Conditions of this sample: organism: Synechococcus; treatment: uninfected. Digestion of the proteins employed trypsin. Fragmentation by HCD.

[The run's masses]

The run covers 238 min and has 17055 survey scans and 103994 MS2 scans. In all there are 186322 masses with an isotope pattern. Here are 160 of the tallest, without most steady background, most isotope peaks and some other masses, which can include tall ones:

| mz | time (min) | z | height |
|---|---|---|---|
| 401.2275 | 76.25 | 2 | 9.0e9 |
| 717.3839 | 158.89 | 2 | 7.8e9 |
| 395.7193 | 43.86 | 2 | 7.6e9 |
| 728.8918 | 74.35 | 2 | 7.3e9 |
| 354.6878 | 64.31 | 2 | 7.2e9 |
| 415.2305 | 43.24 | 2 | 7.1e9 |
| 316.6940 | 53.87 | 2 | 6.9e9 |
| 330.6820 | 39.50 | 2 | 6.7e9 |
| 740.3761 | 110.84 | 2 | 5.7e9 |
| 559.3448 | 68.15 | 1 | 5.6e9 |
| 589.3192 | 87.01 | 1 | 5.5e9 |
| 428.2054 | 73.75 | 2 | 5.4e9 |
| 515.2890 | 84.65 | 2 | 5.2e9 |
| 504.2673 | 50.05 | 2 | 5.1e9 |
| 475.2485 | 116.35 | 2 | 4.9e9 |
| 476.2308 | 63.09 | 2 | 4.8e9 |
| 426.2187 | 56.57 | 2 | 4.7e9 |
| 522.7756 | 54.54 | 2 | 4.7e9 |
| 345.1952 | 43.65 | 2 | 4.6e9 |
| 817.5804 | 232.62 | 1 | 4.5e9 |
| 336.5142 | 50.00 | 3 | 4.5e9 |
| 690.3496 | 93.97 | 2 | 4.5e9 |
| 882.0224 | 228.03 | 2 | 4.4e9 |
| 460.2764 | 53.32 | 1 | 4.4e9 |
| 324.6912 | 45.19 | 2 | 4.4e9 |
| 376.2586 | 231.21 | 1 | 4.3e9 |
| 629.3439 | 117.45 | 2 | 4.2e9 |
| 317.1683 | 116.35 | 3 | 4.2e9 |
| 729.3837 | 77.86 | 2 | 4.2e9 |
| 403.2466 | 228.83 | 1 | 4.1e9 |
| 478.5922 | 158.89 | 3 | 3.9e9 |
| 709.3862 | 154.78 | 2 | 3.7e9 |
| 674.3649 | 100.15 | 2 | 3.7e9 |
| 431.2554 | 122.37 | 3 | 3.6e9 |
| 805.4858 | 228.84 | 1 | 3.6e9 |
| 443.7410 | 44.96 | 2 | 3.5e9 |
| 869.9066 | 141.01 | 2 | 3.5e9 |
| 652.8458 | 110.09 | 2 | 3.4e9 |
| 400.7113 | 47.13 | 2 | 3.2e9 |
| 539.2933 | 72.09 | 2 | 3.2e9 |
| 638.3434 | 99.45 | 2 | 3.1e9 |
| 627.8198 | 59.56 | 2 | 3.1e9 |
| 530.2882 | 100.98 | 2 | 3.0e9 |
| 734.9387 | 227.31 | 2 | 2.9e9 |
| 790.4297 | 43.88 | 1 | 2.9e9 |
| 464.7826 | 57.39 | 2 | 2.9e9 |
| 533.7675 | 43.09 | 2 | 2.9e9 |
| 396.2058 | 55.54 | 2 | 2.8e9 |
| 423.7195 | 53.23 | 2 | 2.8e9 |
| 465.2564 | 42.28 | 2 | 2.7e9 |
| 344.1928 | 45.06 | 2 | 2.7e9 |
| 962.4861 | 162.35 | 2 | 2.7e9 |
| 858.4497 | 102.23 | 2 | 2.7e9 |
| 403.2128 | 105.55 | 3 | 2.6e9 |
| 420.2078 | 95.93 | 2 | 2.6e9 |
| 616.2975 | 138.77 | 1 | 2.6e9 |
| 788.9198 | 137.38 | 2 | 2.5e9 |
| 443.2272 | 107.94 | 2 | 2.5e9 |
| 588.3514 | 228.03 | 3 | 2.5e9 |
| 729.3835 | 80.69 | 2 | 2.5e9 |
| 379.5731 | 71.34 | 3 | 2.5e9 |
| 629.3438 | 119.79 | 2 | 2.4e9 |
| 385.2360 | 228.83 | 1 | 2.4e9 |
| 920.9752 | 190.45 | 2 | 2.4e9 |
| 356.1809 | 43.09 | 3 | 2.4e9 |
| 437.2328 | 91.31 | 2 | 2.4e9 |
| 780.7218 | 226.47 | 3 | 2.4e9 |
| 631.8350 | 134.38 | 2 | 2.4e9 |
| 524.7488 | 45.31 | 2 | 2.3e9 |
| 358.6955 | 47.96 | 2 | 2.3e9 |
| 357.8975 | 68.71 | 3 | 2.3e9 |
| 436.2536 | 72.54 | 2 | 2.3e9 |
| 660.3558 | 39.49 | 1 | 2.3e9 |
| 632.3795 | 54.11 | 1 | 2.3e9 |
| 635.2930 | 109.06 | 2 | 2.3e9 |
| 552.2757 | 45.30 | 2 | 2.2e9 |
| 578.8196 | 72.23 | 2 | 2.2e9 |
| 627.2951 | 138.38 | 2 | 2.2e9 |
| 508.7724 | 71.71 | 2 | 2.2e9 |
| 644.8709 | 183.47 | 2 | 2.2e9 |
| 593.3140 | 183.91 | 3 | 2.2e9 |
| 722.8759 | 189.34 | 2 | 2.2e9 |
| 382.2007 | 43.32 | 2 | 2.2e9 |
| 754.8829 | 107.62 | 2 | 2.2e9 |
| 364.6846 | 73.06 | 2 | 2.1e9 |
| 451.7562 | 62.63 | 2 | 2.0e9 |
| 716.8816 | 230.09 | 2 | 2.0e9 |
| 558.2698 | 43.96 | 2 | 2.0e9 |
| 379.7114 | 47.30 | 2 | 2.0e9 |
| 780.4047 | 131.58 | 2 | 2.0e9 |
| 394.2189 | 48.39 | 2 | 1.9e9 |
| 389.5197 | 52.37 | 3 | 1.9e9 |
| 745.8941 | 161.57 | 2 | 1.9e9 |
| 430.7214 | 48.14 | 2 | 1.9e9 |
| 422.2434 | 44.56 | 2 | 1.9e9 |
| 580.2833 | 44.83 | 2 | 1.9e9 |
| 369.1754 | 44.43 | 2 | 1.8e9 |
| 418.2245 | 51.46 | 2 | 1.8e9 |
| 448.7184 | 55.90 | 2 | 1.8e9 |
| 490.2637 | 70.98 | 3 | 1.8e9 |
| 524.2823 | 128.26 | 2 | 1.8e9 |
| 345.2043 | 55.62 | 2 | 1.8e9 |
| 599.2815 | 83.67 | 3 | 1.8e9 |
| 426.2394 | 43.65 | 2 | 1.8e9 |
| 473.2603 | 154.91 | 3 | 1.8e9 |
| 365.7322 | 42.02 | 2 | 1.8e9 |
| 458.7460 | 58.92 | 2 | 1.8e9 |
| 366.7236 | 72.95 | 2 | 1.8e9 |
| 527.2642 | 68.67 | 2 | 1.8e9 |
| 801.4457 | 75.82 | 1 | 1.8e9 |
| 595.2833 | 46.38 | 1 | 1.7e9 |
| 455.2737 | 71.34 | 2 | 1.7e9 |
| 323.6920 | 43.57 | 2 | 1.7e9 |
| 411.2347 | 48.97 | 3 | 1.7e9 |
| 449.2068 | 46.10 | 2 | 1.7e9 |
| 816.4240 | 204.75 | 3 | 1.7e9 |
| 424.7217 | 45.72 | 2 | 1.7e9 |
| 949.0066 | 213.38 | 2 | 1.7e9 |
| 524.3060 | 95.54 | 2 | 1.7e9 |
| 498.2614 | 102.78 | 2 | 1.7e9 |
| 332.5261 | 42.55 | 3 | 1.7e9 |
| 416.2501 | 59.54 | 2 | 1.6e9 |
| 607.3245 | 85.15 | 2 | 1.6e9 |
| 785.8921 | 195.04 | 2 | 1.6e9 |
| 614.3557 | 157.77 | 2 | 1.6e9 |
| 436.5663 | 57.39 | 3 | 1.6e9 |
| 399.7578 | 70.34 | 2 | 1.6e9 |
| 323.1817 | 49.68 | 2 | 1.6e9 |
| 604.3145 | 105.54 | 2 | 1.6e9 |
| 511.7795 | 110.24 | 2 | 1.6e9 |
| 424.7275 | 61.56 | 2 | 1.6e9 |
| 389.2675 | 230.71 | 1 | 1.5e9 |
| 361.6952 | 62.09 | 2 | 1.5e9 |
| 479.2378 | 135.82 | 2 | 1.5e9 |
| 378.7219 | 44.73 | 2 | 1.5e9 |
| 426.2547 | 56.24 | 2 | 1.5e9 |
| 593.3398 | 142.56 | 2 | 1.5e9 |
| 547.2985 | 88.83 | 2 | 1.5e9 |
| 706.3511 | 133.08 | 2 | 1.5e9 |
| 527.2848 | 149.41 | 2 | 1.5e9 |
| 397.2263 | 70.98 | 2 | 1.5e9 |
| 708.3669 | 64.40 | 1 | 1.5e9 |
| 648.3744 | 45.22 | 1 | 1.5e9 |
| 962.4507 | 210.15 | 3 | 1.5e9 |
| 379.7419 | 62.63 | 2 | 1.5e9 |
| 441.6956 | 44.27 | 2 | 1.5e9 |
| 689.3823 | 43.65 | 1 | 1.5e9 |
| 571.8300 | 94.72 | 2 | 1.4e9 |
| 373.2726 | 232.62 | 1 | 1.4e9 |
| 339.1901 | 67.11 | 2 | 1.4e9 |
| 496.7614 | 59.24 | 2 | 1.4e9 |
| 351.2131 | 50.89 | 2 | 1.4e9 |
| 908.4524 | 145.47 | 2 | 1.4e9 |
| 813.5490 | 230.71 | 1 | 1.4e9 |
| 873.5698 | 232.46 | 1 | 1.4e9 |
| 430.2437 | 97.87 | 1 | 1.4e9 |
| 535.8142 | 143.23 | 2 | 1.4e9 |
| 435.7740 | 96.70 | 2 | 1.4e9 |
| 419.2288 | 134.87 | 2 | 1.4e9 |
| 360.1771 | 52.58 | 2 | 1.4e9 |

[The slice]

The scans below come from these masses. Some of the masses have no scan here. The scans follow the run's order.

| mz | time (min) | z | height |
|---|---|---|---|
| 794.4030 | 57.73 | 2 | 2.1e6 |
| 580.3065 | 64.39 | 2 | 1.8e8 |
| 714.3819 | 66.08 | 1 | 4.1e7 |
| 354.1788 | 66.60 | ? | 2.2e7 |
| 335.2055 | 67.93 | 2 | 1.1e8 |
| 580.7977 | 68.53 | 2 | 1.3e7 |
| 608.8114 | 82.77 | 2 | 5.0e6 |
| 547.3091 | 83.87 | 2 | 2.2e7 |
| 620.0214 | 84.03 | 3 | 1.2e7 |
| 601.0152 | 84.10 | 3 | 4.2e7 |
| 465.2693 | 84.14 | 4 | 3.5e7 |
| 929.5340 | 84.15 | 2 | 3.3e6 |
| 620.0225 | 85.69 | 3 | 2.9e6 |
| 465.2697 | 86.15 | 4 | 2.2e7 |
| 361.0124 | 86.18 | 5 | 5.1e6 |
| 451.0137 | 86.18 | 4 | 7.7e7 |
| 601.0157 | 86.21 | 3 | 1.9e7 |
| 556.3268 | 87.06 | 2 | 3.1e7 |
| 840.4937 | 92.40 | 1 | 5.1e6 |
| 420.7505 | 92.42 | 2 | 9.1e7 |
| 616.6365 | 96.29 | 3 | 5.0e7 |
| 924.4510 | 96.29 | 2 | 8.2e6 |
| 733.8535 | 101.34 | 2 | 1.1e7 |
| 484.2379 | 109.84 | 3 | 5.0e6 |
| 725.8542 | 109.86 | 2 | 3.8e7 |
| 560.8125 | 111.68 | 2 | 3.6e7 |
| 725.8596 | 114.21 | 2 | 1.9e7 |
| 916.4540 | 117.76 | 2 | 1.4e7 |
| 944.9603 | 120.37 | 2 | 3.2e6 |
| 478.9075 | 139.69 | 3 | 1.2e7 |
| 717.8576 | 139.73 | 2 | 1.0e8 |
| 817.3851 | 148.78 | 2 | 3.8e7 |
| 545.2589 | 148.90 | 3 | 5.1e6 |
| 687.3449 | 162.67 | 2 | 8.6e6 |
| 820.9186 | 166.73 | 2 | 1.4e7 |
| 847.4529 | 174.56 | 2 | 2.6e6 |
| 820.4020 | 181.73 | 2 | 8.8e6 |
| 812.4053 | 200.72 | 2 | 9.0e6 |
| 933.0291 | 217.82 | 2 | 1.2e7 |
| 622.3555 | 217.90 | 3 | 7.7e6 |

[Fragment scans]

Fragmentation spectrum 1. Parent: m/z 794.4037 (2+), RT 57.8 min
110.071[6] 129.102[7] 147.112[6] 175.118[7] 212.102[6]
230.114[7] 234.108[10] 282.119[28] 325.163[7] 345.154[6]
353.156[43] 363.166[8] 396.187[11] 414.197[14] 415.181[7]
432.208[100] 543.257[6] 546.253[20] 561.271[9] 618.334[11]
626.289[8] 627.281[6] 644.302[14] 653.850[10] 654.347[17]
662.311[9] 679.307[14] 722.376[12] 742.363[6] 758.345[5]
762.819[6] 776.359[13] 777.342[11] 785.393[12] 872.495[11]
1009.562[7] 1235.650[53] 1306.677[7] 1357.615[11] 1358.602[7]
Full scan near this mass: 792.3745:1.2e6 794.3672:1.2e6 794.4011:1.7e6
Annotation: 175.118 is y1, 872.495 is y9, 1009.562 is y10, 1235.650 is y12, 618.334 is y12^2, 1306.677 is y13, 653.850 is y13^2, 722.376 is y14^2, 282.119 is b3, 353.156 is b4, 742.363 is y15-17^2, 325.163 is a4, 785.393 is p-18^2, 110.071 is imm. H
Proposed sequence: SGHAPEHGQVATALGR, 90%

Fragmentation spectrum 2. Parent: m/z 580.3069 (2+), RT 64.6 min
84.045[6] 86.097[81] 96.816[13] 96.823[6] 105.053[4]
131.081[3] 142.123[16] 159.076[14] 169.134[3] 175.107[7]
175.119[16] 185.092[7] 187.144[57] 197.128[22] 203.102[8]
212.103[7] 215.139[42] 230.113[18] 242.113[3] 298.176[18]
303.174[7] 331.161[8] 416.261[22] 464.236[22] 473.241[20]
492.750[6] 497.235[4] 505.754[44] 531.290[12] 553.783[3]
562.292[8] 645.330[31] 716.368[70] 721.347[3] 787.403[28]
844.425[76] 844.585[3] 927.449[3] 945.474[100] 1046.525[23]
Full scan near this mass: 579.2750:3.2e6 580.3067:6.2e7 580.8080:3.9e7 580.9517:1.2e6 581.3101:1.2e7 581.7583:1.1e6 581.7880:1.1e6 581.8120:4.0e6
Annotation: 175.119 is y1, 303.174 is y2, 416.261 is y3, 531.290 is y4, 645.330 is y5, 716.368 is y6, 787.403 is y7, 844.425 is y8, 945.474 is y9, 473.241 is y9^2, 1046.525 is y10, 215.139 is b2, 464.236 is y9-18^2, 197.128 is b2-18, 298.176 is b3-18, 187.144 is a2, 131.081 is TG-28 internal, 159.076 is TG internal, 175.107 is TT-28 internal, 185.092 is TT-18 internal, 203.102 is TT internal, 212.103 is TGA-18 internal, 230.113 is TGA internal, 331.161 is TTGA internal, 84.045 is imm. Q-17, 86.097 is imm. L/I
Proposed sequence: ITTGAANDLQR, 99%

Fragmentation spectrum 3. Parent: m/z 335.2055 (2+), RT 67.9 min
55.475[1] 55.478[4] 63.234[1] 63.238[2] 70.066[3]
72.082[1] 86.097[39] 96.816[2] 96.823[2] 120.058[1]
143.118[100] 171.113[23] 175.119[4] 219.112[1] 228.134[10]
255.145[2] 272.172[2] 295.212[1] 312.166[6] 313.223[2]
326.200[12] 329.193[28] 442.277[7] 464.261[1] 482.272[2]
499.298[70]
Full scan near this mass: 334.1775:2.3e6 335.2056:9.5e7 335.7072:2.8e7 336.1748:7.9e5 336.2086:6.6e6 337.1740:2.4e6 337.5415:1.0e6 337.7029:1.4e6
Annotation: -
Proposed sequence: no peptide assigned

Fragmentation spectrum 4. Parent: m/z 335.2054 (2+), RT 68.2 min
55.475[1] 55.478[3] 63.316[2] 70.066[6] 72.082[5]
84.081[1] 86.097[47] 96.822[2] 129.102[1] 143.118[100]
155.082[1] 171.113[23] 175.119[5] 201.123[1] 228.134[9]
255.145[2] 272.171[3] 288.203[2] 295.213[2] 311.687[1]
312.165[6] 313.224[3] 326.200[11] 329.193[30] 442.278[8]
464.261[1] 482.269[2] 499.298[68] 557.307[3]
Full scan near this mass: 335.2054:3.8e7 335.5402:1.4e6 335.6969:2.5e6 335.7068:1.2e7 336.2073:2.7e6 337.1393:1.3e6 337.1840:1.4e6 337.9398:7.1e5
Annotation: -
Proposed sequence: unknown

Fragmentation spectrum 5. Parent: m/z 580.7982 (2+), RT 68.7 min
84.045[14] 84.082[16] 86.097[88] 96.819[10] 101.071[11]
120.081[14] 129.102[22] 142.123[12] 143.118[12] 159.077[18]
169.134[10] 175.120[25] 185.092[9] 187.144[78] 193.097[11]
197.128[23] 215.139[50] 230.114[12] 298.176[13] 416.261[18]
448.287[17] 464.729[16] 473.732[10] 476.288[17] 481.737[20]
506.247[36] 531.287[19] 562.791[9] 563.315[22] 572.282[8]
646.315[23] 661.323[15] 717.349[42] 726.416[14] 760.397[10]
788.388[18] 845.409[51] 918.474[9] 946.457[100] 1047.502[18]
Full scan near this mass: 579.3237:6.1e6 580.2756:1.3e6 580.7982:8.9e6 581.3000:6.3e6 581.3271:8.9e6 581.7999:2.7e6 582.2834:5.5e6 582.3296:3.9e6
Against scan 2, the neutral mass is about 0.98 Da heavier. Recurring here: scan 2's b2, y1, y3 and y4. Shifted by that mass: that scan's y5 to 646.315, y6 to 717.349, y7 to 788.388, y8 to 845.409, y9 to 946.457.
Annotation: 175.120 is y1, 416.261 is y3, 531.287 is y4, 646.315 is y5, 717.349 is y6, 788.388 is y7, 845.409 is y8, 946.457 is y9, 473.732 is y9^2, 1047.502 is y10, 215.139 is b2, 464.729 is y9-18^2, 197.128 is b2-18, 298.176 is b3-18, 187.144 is a2, 572.282 is p-17^2, 159.077 is TG internal, 230.114 is TGA internal, 84.045 is imm. Q-17, 86.097 is imm. L/I, 101.071 is imm. Q
Proposed sequence: ITTGAAN[Deamidated]DLQR, 99%

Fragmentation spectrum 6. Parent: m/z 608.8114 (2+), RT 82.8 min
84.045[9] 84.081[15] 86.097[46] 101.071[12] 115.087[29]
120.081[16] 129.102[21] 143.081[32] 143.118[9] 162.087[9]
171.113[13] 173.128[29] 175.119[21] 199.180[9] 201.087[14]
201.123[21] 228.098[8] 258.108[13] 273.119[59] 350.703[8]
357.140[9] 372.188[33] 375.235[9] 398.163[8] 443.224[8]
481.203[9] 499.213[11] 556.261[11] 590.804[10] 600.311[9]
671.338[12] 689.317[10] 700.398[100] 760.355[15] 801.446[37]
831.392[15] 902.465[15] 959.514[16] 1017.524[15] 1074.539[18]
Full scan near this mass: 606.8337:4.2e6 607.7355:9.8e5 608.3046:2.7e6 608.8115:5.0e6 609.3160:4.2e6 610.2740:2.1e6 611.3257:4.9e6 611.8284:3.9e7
Annotation: 175.119 is y1, 375.235 is y3, 700.398 is y6, 350.703 is y6^2, 801.446 is y7, 959.514 is y9, 1074.539 is y10, 143.081 is b2, 258.108 is b3, 398.163 is b5-18, 499.213 is b6-18, 115.087 is a2, 173.128 is VT-28 internal, 201.123 is VT internal, 86.097 is imm. L/I
Proposed sequence: AADGTTPLDVTR, 99%

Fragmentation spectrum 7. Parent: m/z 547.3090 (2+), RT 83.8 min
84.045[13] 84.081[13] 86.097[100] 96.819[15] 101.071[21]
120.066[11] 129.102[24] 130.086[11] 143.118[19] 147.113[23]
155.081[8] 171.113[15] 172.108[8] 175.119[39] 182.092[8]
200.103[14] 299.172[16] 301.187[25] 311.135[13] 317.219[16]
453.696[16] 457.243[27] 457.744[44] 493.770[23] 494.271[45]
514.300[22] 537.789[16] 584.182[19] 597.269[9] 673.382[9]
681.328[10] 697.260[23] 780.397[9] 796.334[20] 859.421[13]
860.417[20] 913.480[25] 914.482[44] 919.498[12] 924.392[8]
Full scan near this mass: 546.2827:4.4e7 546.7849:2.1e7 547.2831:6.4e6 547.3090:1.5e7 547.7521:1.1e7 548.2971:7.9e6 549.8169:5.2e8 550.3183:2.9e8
Annotation: 175.119 is y1, 514.300 is y4, 311.135 is b3, 919.498 is b8, 84.045 is a1, 86.097 is imm. L/I, 101.071 is imm. Q
Proposed sequence: [Gln->pyro-Glu]-QQALRPIER, 90%

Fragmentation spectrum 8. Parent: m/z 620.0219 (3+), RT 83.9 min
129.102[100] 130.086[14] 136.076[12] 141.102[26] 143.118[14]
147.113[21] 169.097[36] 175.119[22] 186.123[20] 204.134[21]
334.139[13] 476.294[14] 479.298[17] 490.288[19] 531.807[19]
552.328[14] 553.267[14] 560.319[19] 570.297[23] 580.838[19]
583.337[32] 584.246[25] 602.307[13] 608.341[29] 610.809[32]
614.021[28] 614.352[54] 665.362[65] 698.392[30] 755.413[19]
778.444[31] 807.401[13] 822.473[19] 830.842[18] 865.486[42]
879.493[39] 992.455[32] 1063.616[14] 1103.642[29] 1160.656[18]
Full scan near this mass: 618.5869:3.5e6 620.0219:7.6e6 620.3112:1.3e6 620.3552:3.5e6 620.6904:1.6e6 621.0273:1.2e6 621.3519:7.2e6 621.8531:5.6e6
Annotation: 147.113 is y1, 479.298 is y3, 608.341 is y4, 665.362 is y5, 778.444 is y6, 879.493 is y7, 1063.616 is y9, 1160.656 is y10, 580.838 is y10^2, 865.486 is y16^2, 186.123 is b2, 570.297 is b6, 698.392 is b7, 490.288 is b10^2, 129.102 is y1-18, 130.086 is y1-17, 169.097 is b2-17, 553.267 is b6-17, 531.807 is b11-18^2, 755.413 is b15-17^2, 614.021 is p-18^3, 614.352 is p-17^3, 334.139 is GEF internal
Proposed sequence: KGQAGQKPALTIGEFK[Carbamidomethyl]K, 70% or other, 30%

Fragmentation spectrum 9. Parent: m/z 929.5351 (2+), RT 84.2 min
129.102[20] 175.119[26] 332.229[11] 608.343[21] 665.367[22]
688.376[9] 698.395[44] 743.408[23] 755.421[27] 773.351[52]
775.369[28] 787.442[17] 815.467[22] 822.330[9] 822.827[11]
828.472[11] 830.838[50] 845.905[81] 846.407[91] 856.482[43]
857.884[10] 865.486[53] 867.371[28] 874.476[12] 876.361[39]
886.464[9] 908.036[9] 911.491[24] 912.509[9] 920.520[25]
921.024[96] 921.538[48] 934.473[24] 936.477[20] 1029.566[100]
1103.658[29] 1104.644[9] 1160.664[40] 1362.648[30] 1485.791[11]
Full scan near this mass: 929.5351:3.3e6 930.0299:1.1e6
Annotation: 332.229 is y2, 608.343 is y4, 665.367 is y5, 1160.664 is y10, 865.486 is y16^2, 698.395 is b7, 856.482 is b16^2, 129.102 is y1-18, 828.472 is y15-17^2, 755.421 is b15-17^2, 920.520 is p-18^2, 921.024 is p-17^2
Proposed sequence: KGQAGQKPALTIGEFK[Carbamidomethyl]K, 35% or other, 65%

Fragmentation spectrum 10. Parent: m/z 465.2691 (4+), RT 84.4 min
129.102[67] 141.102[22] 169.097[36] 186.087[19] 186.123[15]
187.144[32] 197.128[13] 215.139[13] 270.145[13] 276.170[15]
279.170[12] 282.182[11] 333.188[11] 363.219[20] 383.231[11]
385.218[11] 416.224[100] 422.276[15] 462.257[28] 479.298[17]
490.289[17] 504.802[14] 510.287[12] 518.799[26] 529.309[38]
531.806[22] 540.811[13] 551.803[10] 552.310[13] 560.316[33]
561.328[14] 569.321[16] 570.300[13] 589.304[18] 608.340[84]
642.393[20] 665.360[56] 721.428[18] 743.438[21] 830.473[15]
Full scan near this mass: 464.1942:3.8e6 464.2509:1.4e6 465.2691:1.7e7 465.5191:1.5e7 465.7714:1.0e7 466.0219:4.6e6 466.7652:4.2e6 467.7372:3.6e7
Annotation: 422.276 is y3, 608.340 is y5, 721.428 is y6, 186.123 is b2, 385.218 is b4, 570.300 is b6, 462.257 is b9^2, 518.799 is b10^2, 569.321 is b11^2, 129.102 is y1-18, 169.097 is b2-17, 510.287 is b10-17^2, 560.316 is b11-18^2, 282.182 is PAL internal, 383.231 is PALT internal
Proposed sequence: KGQAGQK[Carbamidomethyl]PALTIGEFKK, 60% or KGQAGQKPALTIGEFK[Carbamidomethyl]K, 5% or other, 35%
Too few site-determining ions to place the modification firmly.

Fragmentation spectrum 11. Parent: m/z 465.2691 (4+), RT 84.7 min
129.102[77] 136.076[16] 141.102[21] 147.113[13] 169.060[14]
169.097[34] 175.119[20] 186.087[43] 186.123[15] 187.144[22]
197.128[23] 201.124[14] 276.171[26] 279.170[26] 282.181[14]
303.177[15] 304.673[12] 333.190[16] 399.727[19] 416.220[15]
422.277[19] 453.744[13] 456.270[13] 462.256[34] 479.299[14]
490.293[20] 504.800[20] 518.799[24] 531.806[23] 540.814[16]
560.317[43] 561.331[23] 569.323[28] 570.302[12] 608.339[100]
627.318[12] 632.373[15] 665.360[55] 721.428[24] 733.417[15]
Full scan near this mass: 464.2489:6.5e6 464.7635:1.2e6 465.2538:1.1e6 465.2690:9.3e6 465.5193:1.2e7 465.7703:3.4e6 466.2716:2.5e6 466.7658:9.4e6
Annotation: 147.113 is y1, 422.277 is y3, 608.339 is y5, 304.673 is y5^2, 721.428 is y6, 186.123 is b1, 627.318 is b6, 462.256 is b9^2, 518.799 is b10^2, 569.323 is b11^2, 129.102 is y1-18, 453.744 is b9-17^2, 560.317 is b11-18^2, 282.181 is PAL internal
Proposed sequence: [Carbamidomethyl]-KGQAGQKPALTIGEFKK, 25% or KGQAGQK[Carbamidomethyl]PALTIGEFKK, 25% or K[Carbamidomethyl]GQAGQKPALTIGEFKK, 20% or other, 30%
Too few site-determining ions to place the modification firmly.

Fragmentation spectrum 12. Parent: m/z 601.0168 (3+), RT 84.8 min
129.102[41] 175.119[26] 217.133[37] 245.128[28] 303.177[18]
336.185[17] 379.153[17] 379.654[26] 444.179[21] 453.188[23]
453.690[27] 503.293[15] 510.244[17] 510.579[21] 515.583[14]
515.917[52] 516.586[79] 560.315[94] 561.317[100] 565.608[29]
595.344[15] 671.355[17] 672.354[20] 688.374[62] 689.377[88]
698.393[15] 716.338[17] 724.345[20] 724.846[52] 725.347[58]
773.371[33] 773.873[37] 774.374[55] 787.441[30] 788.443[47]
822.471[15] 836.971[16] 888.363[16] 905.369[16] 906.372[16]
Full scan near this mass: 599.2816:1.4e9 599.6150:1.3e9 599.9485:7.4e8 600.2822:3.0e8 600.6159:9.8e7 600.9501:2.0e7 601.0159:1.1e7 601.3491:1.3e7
Annotation: 822.471 is y7, 836.971 is y16^2, 698.393 is b7, 129.102 is y1-18, 595.344 is p-17^3
Proposed sequence: KGQAGQKPALTIGEFKK, 60% or other, 40%

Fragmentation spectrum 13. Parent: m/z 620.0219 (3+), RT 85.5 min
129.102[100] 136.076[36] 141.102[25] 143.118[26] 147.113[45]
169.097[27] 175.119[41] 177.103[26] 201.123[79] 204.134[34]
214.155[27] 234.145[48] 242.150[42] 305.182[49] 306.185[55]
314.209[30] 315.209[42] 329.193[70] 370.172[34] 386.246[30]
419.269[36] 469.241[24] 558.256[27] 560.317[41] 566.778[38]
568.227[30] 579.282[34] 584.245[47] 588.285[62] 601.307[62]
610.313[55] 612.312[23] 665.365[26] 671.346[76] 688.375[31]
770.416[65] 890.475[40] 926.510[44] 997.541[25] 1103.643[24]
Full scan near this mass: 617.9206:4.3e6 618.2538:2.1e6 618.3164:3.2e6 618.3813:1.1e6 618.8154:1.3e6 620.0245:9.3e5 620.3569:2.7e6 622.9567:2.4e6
Annotation: 147.113 is y1, 1103.643 is y10, 129.102 is y1-18, 169.097 is b2-17, 560.317 is b11-18^2
Proposed sequence: KGQAGQK[Carbamidomethyl]PALTIGEFKK, 15% or KGQAGQKPALTIGEFK[Carbamidomethyl]K, 10% or K[Carbamidomethyl]GQAGQKPALTIGEFKK, 5% or other, 70%
Too few site-determining ions to place the modification firmly.

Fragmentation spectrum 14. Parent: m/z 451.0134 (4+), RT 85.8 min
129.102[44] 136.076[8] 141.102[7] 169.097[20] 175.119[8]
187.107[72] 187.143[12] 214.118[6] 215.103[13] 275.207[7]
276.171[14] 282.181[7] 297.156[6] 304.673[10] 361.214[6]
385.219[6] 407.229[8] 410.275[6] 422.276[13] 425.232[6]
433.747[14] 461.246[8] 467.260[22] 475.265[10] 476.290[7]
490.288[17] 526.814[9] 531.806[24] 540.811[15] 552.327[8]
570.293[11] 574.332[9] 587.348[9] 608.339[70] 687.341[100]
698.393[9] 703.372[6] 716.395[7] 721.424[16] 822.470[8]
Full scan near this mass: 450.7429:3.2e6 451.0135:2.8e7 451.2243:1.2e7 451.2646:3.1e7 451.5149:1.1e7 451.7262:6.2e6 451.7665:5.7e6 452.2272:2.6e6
Annotation: 275.207 is y2, 422.276 is y3, 608.339 is y5, 304.673 is y5^2, 721.424 is y6, 361.214 is y6^2, 822.470 is y7, 552.327 is y10^2, 385.219 is b4, 570.293 is b6, 698.393 is b7, 433.747 is b9^2, 490.288 is b10^2, 540.811 is b11^2, 129.102 is y1-18, 169.097 is b2-17, 297.156 is b3-17, 425.232 is b9-17^2, 531.806 is b11-18^2, 276.171 is FK internal, 282.181 is PAL internal, 410.275 is KPAL internal
Proposed sequence: KGQAGQKPALTIGEFKK, 99%

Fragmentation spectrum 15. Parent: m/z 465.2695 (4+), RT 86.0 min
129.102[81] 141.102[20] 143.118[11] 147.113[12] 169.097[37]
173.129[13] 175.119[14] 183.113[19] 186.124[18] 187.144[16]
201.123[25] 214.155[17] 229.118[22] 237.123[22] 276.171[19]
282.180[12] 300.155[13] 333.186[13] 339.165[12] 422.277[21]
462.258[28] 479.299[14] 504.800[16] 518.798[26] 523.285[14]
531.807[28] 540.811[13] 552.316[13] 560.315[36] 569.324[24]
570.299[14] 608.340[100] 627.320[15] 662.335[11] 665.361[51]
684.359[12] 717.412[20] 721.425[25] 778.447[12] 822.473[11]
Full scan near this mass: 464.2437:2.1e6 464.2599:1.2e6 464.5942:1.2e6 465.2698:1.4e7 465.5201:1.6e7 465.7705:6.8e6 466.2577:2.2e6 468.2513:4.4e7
Annotation: 147.113 is y1, 422.277 is y3, 608.340 is y5, 721.425 is y6, 822.473 is y7, 627.320 is b6, 462.258 is b9^2, 518.798 is b10^2, 569.324 is b11^2, 129.102 is y1-18, 560.315 is b11-18^2, 282.180 is PAL internal, 300.155 is IGE internal
Proposed sequence: K[Carbamidomethyl]GQAGQKPALTIGEFKK, 25% or KGQAGQK[Carbamidomethyl]PALTIGEFKK, 25% or [Carbamidomethyl]-KGQAGQKPALTIGEFKK, 20% or other, 30%
Too few site-determining ions to place the modification firmly.

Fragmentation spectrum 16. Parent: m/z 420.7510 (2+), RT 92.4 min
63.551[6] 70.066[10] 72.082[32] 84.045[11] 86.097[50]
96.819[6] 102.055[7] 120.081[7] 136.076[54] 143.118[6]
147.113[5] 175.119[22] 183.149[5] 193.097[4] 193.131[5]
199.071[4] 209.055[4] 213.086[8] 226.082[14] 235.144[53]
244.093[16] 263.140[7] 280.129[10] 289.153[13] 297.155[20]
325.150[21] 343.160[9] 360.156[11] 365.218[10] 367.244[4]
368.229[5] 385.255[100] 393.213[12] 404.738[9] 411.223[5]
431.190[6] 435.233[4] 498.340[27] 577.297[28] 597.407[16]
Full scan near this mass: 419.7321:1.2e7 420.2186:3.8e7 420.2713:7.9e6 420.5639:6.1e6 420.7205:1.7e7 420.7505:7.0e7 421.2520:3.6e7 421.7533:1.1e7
Annotation: 175.119 is y1, 385.255 is y3, 498.340 is y4, 597.407 is y5, 244.093 is b2, 343.160 is b3, 367.244 is y3-18, 368.229 is y3-17, 226.082 is b2-18, 325.150 is b3-18, 102.055 is a1, 70.066 is imm. P, 72.082 is imm. V, 84.045 is imm. E-18, 86.097 is imm. L/I
Proposed sequence: ENVIPLR, 95%

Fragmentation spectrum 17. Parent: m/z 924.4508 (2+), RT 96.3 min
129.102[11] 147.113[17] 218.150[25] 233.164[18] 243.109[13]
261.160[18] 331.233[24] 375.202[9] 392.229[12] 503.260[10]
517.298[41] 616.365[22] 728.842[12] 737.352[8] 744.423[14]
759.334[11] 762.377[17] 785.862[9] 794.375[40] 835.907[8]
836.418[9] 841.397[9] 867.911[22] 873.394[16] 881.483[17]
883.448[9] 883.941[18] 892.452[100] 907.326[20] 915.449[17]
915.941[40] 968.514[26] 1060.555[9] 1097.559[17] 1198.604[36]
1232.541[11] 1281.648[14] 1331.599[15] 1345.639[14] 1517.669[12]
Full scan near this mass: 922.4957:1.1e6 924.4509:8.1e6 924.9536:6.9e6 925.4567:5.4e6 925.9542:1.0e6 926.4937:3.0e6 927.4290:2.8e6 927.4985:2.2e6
Annotation: 147.113 is y1, 218.150 is y2, 331.233 is y3, 517.298 is y5, 616.365 is y6, 744.423 is y7, 881.483 is y8, 968.514 is y9, 1097.559 is y10, 1198.604 is y11, 1345.639 is y12, 737.352 is y13^2, 794.375 is y14^2, 867.911 is y15^2, 261.160 is b2, 375.202 is b3, 503.260 is b4, 1232.541 is b10, 1331.599 is b11, 1517.669 is b13, 759.334 is b13^2, 129.102 is y1-18, 1281.648 is y12-64, 728.842 is y13-17^2, 762.377 is y14-64^2, 785.862 is y14-17^2, 835.907 is y15-64^2, 233.164 is a2, 892.452 is p-64^2, 915.449 is p-18^2, 915.941 is p-17^2, 243.109 is NQ internal
Proposed sequence: IFNQM[Oxidation]TESHQVGELAK, 99%

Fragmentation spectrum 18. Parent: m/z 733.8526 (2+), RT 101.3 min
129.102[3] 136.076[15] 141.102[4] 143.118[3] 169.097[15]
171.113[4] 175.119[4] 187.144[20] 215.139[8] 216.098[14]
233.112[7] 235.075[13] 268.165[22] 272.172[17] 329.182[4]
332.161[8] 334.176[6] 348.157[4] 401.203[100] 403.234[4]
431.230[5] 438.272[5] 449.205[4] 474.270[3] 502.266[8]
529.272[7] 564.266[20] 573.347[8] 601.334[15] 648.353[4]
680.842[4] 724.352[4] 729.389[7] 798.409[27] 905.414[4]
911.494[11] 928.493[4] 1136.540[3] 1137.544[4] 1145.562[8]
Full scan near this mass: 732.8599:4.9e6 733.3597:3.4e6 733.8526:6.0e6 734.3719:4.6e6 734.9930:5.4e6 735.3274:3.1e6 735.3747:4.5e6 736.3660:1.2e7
Annotation: 175.119 is y1, 272.172 is y2, 529.272 is y4, 729.389 is y6, 215.139 is b2, 187.144 is a2
Proposed sequence: TLSM[Dioxidation]IC[Carbamidomethyl]SIQEPR, 40% or other, 60%

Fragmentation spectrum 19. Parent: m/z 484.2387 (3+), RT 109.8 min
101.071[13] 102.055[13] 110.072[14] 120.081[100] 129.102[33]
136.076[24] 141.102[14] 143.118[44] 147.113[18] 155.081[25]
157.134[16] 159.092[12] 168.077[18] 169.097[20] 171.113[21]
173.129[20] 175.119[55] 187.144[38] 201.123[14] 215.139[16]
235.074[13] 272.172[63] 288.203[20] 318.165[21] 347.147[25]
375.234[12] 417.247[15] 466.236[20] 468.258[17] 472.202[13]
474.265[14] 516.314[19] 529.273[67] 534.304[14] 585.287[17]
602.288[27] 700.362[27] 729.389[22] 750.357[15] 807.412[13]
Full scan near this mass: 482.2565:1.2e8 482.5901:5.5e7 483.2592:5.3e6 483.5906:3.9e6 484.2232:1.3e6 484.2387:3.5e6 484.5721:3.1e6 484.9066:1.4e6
Annotation: 175.119 is y1, 272.172 is y2, 529.273 is y4, 729.389 is y6, 215.139 is b2, 187.144 is a2, 101.071 is imm. Q, 102.055 is imm. E
Proposed sequence: TLSM[Oxidation]IC[Carbamidomethyl]SIQEPR, 90%

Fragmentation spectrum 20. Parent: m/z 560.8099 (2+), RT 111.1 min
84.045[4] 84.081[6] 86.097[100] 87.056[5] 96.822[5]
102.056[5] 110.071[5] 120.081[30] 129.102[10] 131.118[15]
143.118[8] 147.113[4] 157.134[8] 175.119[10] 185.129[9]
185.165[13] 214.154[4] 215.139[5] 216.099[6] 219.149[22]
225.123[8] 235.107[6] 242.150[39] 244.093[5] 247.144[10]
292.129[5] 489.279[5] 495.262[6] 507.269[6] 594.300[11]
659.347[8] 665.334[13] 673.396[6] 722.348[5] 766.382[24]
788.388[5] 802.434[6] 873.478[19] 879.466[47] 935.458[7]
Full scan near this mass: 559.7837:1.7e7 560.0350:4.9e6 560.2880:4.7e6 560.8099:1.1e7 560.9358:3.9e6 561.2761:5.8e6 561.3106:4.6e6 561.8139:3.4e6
Annotation: 175.119 is y1, 507.269 is y5, 594.300 is y6, 665.334 is y7, 766.382 is y8, 879.466 is y9, 242.150 is b2, 495.262 is y10-18^2, 225.123 is b2-17, 214.154 is a2, 215.139 is LT internal, 216.099 is ASG internal, 84.045 is imm. Q-17, 86.097 is imm. L/I, 120.081 is imm. F
Proposed sequence: IQLTASGGAFR, 99%

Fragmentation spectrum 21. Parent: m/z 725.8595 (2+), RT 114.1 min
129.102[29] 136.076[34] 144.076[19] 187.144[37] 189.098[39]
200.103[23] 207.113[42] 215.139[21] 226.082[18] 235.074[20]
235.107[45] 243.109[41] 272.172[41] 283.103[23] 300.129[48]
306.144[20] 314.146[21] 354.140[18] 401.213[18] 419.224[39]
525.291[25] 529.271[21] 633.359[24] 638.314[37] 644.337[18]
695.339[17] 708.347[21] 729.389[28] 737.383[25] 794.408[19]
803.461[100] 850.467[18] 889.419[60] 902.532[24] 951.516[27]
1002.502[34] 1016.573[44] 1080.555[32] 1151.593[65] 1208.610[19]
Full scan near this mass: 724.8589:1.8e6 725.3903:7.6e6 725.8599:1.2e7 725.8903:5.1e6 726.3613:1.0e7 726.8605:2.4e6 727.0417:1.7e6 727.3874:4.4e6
The same neutral mass as scan 19, at another charge, but 4 min later. The peaks in common include that scan's b2, y2, y4 and y6.
Annotation: 272.172 is y2, 401.213 is y3, 529.271 is y4, 729.389 is y6, 889.419 is y7, 1002.502 is y8, 215.139 is b2, 187.144 is a2
Proposed sequence: TLSM[Oxidation]IC[Carbamidomethyl]SIQEPR, 90%

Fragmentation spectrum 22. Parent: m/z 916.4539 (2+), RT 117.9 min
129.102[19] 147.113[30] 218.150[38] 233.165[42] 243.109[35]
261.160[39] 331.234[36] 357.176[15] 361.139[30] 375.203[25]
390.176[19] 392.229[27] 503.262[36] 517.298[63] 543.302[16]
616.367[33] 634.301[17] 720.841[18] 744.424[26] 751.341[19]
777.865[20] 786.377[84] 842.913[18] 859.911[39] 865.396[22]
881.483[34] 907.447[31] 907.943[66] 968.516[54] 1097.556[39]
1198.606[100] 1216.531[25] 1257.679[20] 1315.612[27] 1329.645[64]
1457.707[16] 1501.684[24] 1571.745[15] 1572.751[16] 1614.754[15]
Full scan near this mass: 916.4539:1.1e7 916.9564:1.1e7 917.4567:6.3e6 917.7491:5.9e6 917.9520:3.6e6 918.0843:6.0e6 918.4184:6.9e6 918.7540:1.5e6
Compared with scan 17, this peptide measures about 15.99 Da lighter. The peaks in common include scan 17's y3, y5, y6, y7, y8, y9, y10 and y11. Moved by the same mass, divided by the ion's charge: that scan's b10 to 1216.531, b11 to 1315.612, b13 to 1501.684, b13^2 to 751.341, y12 to 1329.645.
Annotation: 147.113 is y1, 218.150 is y2, 331.234 is y3, 517.298 is y5, 616.367 is y6, 744.424 is y7, 881.483 is y8, 968.516 is y9, 1097.556 is y10, 1198.606 is y11, 1329.645 is y12, 1457.707 is y13, 1571.745 is y14, 786.377 is y14^2, 859.911 is y15^2, 261.160 is b2, 375.203 is b3, 503.262 is b4, 634.301 is b5, 1216.531 is b10, 1315.612 is b11, 1501.684 is b13, 751.341 is b13^2, 1614.754 is b14, 129.102 is y1-18, 720.841 is y13-17^2, 777.865 is y14-17^2, 233.165 is a2, 907.447 is p-18^2, 907.943 is p-17^2, 243.109 is NQ internal, 390.176 is FNQ internal, 1572.751 is y14 isotope
Proposed sequence: IFNQMTESHQVGELAK, 99%

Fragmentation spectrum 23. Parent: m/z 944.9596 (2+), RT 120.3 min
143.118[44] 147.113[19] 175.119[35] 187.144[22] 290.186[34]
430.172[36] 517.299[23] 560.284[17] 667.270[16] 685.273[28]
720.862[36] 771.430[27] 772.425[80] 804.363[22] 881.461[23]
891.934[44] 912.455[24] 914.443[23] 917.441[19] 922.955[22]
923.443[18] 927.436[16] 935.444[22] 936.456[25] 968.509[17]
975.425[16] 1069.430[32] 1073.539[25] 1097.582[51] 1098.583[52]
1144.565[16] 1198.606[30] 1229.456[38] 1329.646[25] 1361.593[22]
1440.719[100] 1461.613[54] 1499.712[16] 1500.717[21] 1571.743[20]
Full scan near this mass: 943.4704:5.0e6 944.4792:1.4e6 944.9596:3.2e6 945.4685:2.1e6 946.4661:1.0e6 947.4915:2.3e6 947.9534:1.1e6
Annotation: 175.119 is y1, 804.363 is y6, 917.441 is y7, 1073.539 is y9, 1144.565 is y10, 1440.719 is y13, 720.862 is y13^2, 1198.606 is y11-17, 430.172 is b5-18, 912.455 is p-64^2, 935.444 is p-18^2
Proposed sequence: AGM[Oxidation]TAPQAAGVIHTDFER isolated at M+1, 80% or other, 20%

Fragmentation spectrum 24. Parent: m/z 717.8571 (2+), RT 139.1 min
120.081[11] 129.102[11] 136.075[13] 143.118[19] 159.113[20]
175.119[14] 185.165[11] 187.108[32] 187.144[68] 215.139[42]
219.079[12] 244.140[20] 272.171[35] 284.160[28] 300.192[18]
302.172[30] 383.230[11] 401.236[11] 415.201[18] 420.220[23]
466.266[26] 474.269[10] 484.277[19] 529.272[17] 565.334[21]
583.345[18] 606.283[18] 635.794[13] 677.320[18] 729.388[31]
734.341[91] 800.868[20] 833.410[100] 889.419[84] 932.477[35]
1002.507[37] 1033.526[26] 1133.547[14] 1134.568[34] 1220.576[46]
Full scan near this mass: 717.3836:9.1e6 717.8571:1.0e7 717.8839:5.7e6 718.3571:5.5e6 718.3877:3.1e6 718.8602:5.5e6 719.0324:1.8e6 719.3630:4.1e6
Against scan 19, the neutral mass is about 15.99 Da lighter. Shared peaks include that scan's b2, y1, y2, y4 and y6.
Annotation: 175.119 is y1, 272.171 is y2, 529.272 is y4, 729.388 is y6, 889.419 is y7, 1002.507 is y8, 1133.547 is y9, 1220.576 is y10, 215.139 is b2, 302.172 is b3, 284.160 is b3-18, 415.201 is b4-18, 187.144 is a2, 219.079 is SM internal
Proposed sequence: TLSMIC[Carbamidomethyl]SIQEPR, 99%
Likely interfering peptide: SVITTVVGAADSASR (2+), giving 187.108 is b2, 300.192 is b3, 401.236 is b4, 420.220 is y4, 606.283 is y6, 677.320 is y7, 734.341 is y8, 833.410 is y9, 932.477 is y10, 1033.526 is y11, 1134.568 is y12

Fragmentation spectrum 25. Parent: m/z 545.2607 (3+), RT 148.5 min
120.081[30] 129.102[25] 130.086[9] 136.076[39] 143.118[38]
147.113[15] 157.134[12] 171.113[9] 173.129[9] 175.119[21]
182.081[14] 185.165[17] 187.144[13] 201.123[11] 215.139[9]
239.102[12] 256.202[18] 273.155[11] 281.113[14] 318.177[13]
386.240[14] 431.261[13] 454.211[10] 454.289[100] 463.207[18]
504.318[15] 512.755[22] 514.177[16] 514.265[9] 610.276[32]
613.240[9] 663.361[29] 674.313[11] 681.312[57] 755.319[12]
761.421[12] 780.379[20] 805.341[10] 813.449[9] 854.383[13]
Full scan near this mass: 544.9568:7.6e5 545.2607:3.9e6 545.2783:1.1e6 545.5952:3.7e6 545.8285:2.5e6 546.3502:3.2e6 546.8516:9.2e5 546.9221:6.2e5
Annotation: 175.119 is y1, 463.207 is y3, 610.276 is y4, 681.312 is y5, 780.379 is y6, 755.319 is b8, 854.383 is b9, 514.177 is PDGED internal, 613.240 is PDGEDV internal, 120.081 is imm. F
Proposed sequence: AGLPDGEDVVAFQC[Carbamidomethyl]R, 90%

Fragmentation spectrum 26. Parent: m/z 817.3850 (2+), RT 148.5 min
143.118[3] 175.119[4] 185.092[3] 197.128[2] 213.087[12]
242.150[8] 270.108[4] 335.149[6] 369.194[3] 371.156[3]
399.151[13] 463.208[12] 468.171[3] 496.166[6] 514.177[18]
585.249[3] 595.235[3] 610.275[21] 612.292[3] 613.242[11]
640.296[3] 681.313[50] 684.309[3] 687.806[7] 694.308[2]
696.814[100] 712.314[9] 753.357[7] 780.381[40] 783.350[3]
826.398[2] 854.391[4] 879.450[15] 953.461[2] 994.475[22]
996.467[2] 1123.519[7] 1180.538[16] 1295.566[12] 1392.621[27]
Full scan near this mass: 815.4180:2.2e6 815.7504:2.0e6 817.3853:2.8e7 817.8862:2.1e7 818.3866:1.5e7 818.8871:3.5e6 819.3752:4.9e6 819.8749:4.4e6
Same neutral mass as scan 25, in a different charge state and at about the same time. The peaks in common include scan 25's b9, y1, y3, y4, y5 and y6.
Annotation: 175.119 is y1, 335.149 is y2, 463.208 is y3, 610.275 is y4, 681.313 is y5, 780.381 is y6, 879.450 is y7, 994.475 is y8, 1123.519 is y9, 1180.538 is y10, 1295.566 is y11, 1392.621 is y12, 696.814 is y12^2, 753.357 is y13^2, 242.150 is b3, 640.296 is b7, 854.391 is b9, 953.461 is b10, 687.806 is y12-18^2, 826.398 is a9, 185.092 is PD-28 internal, 213.087 is PD internal, 270.108 is PDG internal, 399.151 is PDGE internal, 514.177 is PDGED internal, 613.242 is PDGEDV internal
Proposed sequence: AGLPDGEDVVAFQC[Carbamidomethyl]R, 99%

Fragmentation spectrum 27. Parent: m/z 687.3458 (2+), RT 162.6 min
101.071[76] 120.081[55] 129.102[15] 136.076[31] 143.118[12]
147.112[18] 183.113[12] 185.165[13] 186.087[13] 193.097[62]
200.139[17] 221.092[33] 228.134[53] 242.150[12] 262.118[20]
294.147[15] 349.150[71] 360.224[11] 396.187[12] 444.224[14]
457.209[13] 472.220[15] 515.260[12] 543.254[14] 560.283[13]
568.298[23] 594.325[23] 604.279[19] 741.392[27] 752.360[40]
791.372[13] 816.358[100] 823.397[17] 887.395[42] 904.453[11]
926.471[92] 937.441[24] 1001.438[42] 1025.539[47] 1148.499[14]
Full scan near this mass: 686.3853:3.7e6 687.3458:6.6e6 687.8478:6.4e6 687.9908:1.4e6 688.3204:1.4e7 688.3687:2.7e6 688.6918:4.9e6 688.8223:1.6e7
Annotation: 147.112 is y1, 360.224 is y3, 594.325 is y5, 741.392 is y6, 926.471 is y8, 1025.539 is y9, 221.092 is b2, 349.150 is b3, 129.102 is y1-18, 568.298 is y10-18^2, 193.097 is a2, 186.087 is GQ internal, 262.118 is FN internal, 101.071 is imm. Q, 120.081 is imm. F, 136.076 is imm. Y
Proposed sequence: GYQVGQFSFNVK, 99%
Likely interfering peptide: GGLFNAPDFYM[Oxidation]K (2+), giving 228.134 is b3, 294.147 is y2, 457.209 is y3, 560.283 is b6, 604.279 is y4, 816.358 is y6, 887.395 is y7, 1001.438 is y8, 1148.499 is y9

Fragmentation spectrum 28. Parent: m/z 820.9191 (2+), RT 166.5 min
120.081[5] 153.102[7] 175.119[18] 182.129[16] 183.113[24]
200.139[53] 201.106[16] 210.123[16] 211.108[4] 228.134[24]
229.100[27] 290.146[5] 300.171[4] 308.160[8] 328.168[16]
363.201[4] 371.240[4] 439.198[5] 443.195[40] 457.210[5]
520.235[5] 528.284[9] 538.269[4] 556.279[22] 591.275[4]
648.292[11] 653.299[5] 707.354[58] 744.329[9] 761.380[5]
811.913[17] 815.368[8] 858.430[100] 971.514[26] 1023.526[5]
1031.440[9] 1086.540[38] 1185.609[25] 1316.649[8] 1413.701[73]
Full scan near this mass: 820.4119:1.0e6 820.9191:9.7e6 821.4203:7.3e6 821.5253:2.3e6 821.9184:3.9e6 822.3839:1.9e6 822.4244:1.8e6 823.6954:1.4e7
Annotation: 175.119 is y1, 290.146 is y2, 520.235 is y4, 591.275 is y5, 648.292 is y6, 761.380 is y7, 858.430 is y8, 971.514 is y9, 1086.540 is y10, 1185.609 is y11, 1316.649 is y12, 1413.701 is y13, 707.354 is y13^2, 228.134 is b2, 210.123 is b2-18, 211.108 is b2-17, 308.160 is b3-17, 439.198 is b4-17, 538.269 is b5-17, 653.299 is b6-17, 200.139 is a2, 811.913 is p-18^2, 201.106 is PM-28 internal, 229.100 is PM internal, 328.168 is VPM internal, 443.195 is PMVD internal, 556.279 is PMVDL internal
Proposed sequence: QVPMVDLPLGATEDR, 99%

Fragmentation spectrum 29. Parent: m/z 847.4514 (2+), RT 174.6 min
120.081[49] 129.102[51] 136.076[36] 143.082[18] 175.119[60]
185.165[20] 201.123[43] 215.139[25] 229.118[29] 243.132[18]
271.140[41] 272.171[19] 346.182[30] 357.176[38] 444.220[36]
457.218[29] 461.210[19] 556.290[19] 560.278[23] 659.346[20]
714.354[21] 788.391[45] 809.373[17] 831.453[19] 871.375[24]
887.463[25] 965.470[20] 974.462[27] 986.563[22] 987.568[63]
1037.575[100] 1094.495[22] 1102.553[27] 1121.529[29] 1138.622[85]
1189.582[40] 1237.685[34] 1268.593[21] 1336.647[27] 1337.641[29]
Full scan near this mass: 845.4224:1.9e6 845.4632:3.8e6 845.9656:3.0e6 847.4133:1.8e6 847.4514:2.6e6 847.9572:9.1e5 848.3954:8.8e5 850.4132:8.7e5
Annotation: 175.119 is y1, 444.220 is y4, 714.354 is y7, 1037.575 is y10, 1138.622 is y11, 1237.685 is y12, 143.082 is b2, 271.140 is b3, 457.218 is b4, 556.290 is b5
Proposed sequence: AAQWVTPLLAAQPGDR, 99%

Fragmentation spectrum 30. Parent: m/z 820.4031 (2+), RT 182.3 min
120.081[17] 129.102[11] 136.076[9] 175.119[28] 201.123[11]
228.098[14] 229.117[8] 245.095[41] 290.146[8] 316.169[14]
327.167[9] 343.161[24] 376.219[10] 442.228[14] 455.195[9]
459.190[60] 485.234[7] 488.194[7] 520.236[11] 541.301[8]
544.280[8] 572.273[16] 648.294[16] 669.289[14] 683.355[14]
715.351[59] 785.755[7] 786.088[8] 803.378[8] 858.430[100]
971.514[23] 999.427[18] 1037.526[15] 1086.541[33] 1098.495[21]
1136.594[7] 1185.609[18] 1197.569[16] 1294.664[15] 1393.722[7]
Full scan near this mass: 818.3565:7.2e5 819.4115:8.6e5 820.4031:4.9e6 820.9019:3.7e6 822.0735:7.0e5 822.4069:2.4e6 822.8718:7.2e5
Against scan 28, the neutral mass is about 1.03 Da lighter. The peaks in common include scan 28's y1, y2, y4, y6, y8, y9, y10 and y11.
Annotation: 175.119 is y1, 290.146 is y2, 520.236 is y4, 648.294 is y6, 858.430 is y8, 971.514 is y9, 1086.541 is y10, 1185.609 is y11, 715.351 is y13^2, 455.195 is b4, 669.289 is b6, 683.355 is y13-64^2, 201.123 is DL-28 internal, 229.117 is DL internal, 245.095 is PM[Oxidation] internal, 459.190 is PM[Oxidation]VD internal, 572.273 is PM[Oxidation]VDL internal
Proposed sequence: [Gln->pyro-Glu]-QVPM[Oxidation]VDLPLGATEDR, 99%

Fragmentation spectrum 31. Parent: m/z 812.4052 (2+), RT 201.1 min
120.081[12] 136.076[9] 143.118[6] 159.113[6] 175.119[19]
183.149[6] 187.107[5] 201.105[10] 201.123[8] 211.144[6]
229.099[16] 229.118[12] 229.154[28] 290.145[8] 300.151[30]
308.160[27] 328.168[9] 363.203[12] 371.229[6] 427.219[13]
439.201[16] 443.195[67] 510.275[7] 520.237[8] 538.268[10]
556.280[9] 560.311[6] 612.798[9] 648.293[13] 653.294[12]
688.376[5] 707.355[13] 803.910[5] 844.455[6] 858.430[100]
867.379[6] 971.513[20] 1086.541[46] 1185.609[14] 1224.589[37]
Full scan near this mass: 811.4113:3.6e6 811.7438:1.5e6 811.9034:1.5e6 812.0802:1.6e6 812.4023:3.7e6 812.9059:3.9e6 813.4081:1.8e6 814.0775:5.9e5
Relative to scan 30, this peptide measures about 16.00 Da lighter. The peaks in common include scan 30's y1, y2, y4, y6, y8, y9, y10 and y11. Shifted by that mass, divided by the ion's charge: scan 30's b4 to 439.201, b6 to 653.294, y13^2 to 707.355.
Annotation: 175.119 is y1, 290.145 is y2, 520.237 is y4, 648.293 is y6, 858.430 is y8, 971.513 is y9, 1086.541 is y10, 1185.609 is y11, 707.355 is y13^2, 308.160 is b3, 439.201 is b4, 538.268 is b5, 653.294 is b6, 510.275 is a5, 183.149 is LP-28 internal, 201.105 is PM-28 internal, 201.123 is DL-28 internal, 211.144 is LP internal, 229.099 is PM internal, 229.118 is DL internal, 328.168 is VPM internal, 443.195 is PMVD internal, 556.280 is PMVDL internal
Proposed sequence: [Gln->pyro-Glu]-QVPMVDLPLGATEDR, 99%

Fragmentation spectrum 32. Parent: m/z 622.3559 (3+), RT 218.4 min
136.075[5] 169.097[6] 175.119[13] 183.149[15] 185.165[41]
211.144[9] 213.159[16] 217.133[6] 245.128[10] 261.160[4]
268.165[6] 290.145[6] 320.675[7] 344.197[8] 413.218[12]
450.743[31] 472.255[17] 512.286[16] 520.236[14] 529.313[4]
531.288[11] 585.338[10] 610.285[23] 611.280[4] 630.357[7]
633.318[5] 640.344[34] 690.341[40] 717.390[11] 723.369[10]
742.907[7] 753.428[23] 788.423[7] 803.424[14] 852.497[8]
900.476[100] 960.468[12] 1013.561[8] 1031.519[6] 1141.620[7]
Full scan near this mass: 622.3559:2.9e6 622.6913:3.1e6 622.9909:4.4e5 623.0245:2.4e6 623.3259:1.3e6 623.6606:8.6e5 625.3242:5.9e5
Annotation: 175.119 is y1, 290.145 is y2, 520.236 is y4, 633.318 is y5, 690.341 is y6, 803.424 is y7, 900.476 is y8, 450.743 is y8^2, 1013.561 is y9, 1141.620 is y10, 742.907 is y13^2, 213.159 is b2, 852.497 is b8, 185.165 is a2, 169.097 is PA internal, 183.149 is IP-28 internal, 211.144 is IP internal, 217.133 is PF-28 internal, 245.128 is PF internal, 268.165 is PLG internal, 344.197 is PFV internal, 413.218 is PAPF internal, 472.255 is PFVQ internal, 512.286 is PAPFV internal, 585.338 is PFVQI internal, 640.344 is PAPFVQ internal
Proposed sequence: VIPAPFVQIPLGITEDR, 99%

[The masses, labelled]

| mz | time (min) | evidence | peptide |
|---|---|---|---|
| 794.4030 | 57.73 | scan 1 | SGHAPEHGQVATALGR |
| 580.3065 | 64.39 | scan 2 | ITTGAANDLQR |
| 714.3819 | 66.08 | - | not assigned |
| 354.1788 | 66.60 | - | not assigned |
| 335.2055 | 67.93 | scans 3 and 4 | not assigned |
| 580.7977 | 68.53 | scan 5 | ITTGAAN[Deamidated]DLQR |
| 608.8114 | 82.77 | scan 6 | AADGTTPLDVTR |
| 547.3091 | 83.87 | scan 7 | [Gln->pyro-Glu]-QQALRPIER |
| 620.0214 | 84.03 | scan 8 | KGQAGQKPALTIGEFK[Carbamidomethyl]K (uncertain) |
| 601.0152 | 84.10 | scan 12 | KGQAGQKPALTIGEFKK (uncertain) |
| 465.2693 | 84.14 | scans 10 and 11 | KGQAGQK[Carbamidomethyl]PALTIGEFKK (uncertain) |
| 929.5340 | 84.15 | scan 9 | KGQAGQKPALTIGEFK[Carbamidomethyl]K (only a guess) |
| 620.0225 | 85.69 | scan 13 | KGQAGQK[Carbamidomethyl]PALTIGEFKK (only a guess) |
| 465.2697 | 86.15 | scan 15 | K[Carbamidomethyl]GQAGQKPALTIGEFKK (only a guess) |
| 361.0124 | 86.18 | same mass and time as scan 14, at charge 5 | KGQAGQKPALTIGEFKK |
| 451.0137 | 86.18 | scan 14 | KGQAGQKPALTIGEFKK |
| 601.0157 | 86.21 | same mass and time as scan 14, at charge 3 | KGQAGQKPALTIGEFKK |
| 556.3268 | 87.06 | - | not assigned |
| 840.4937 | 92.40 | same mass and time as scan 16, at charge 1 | ENVIPLR |
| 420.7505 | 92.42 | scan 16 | ENVIPLR |
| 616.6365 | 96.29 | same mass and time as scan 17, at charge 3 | IFNQM[Oxidation]TESHQVGELAK |
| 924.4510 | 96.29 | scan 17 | IFNQM[Oxidation]TESHQVGELAK |
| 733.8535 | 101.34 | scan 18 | TLSM[Dioxidation]IC[Carbamidomethyl]SIQEPR (only a guess) |
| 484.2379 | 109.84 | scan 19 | TLSM[Oxidation]IC[Carbamidomethyl]SIQEPR |
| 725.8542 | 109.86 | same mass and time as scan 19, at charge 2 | TLSM[Oxidation]IC[Carbamidomethyl]SIQEPR |
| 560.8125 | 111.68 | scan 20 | IQLTASGGAFR |
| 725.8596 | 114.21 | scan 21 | TLSM[Oxidation]IC[Carbamidomethyl]SIQEPR |
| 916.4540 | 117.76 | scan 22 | IFNQMTESHQVGELAK |
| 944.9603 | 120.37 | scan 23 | AGM[Oxidation]TAPQAAGVIHTDFER isolated at M+1 (uncertain) |
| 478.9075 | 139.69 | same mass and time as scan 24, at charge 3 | TLSMIC[Carbamidomethyl]SIQEPR |
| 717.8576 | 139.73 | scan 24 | TLSMIC[Carbamidomethyl]SIQEPR |
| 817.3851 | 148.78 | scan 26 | AGLPDGEDVVAFQC[Carbamidomethyl]R |
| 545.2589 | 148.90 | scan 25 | AGLPDGEDVVAFQC[Carbamidomethyl]R |
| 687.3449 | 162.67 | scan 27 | GYQVGQFSFNVK |
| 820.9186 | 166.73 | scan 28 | QVPMVDLPLGATEDR |
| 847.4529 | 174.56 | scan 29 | AAQWVTPLLAAQPGDR |
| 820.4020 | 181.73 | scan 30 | [Gln->pyro-Glu]-QVPM[Oxidation]VDLPLGATEDR |
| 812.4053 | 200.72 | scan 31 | [Gln->pyro-Glu]-QVPMVDLPLGATEDR |
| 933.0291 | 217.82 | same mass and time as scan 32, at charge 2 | VIPAPFVQIPLGITEDR |
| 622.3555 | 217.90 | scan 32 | VIPAPFVQIPLGITEDR |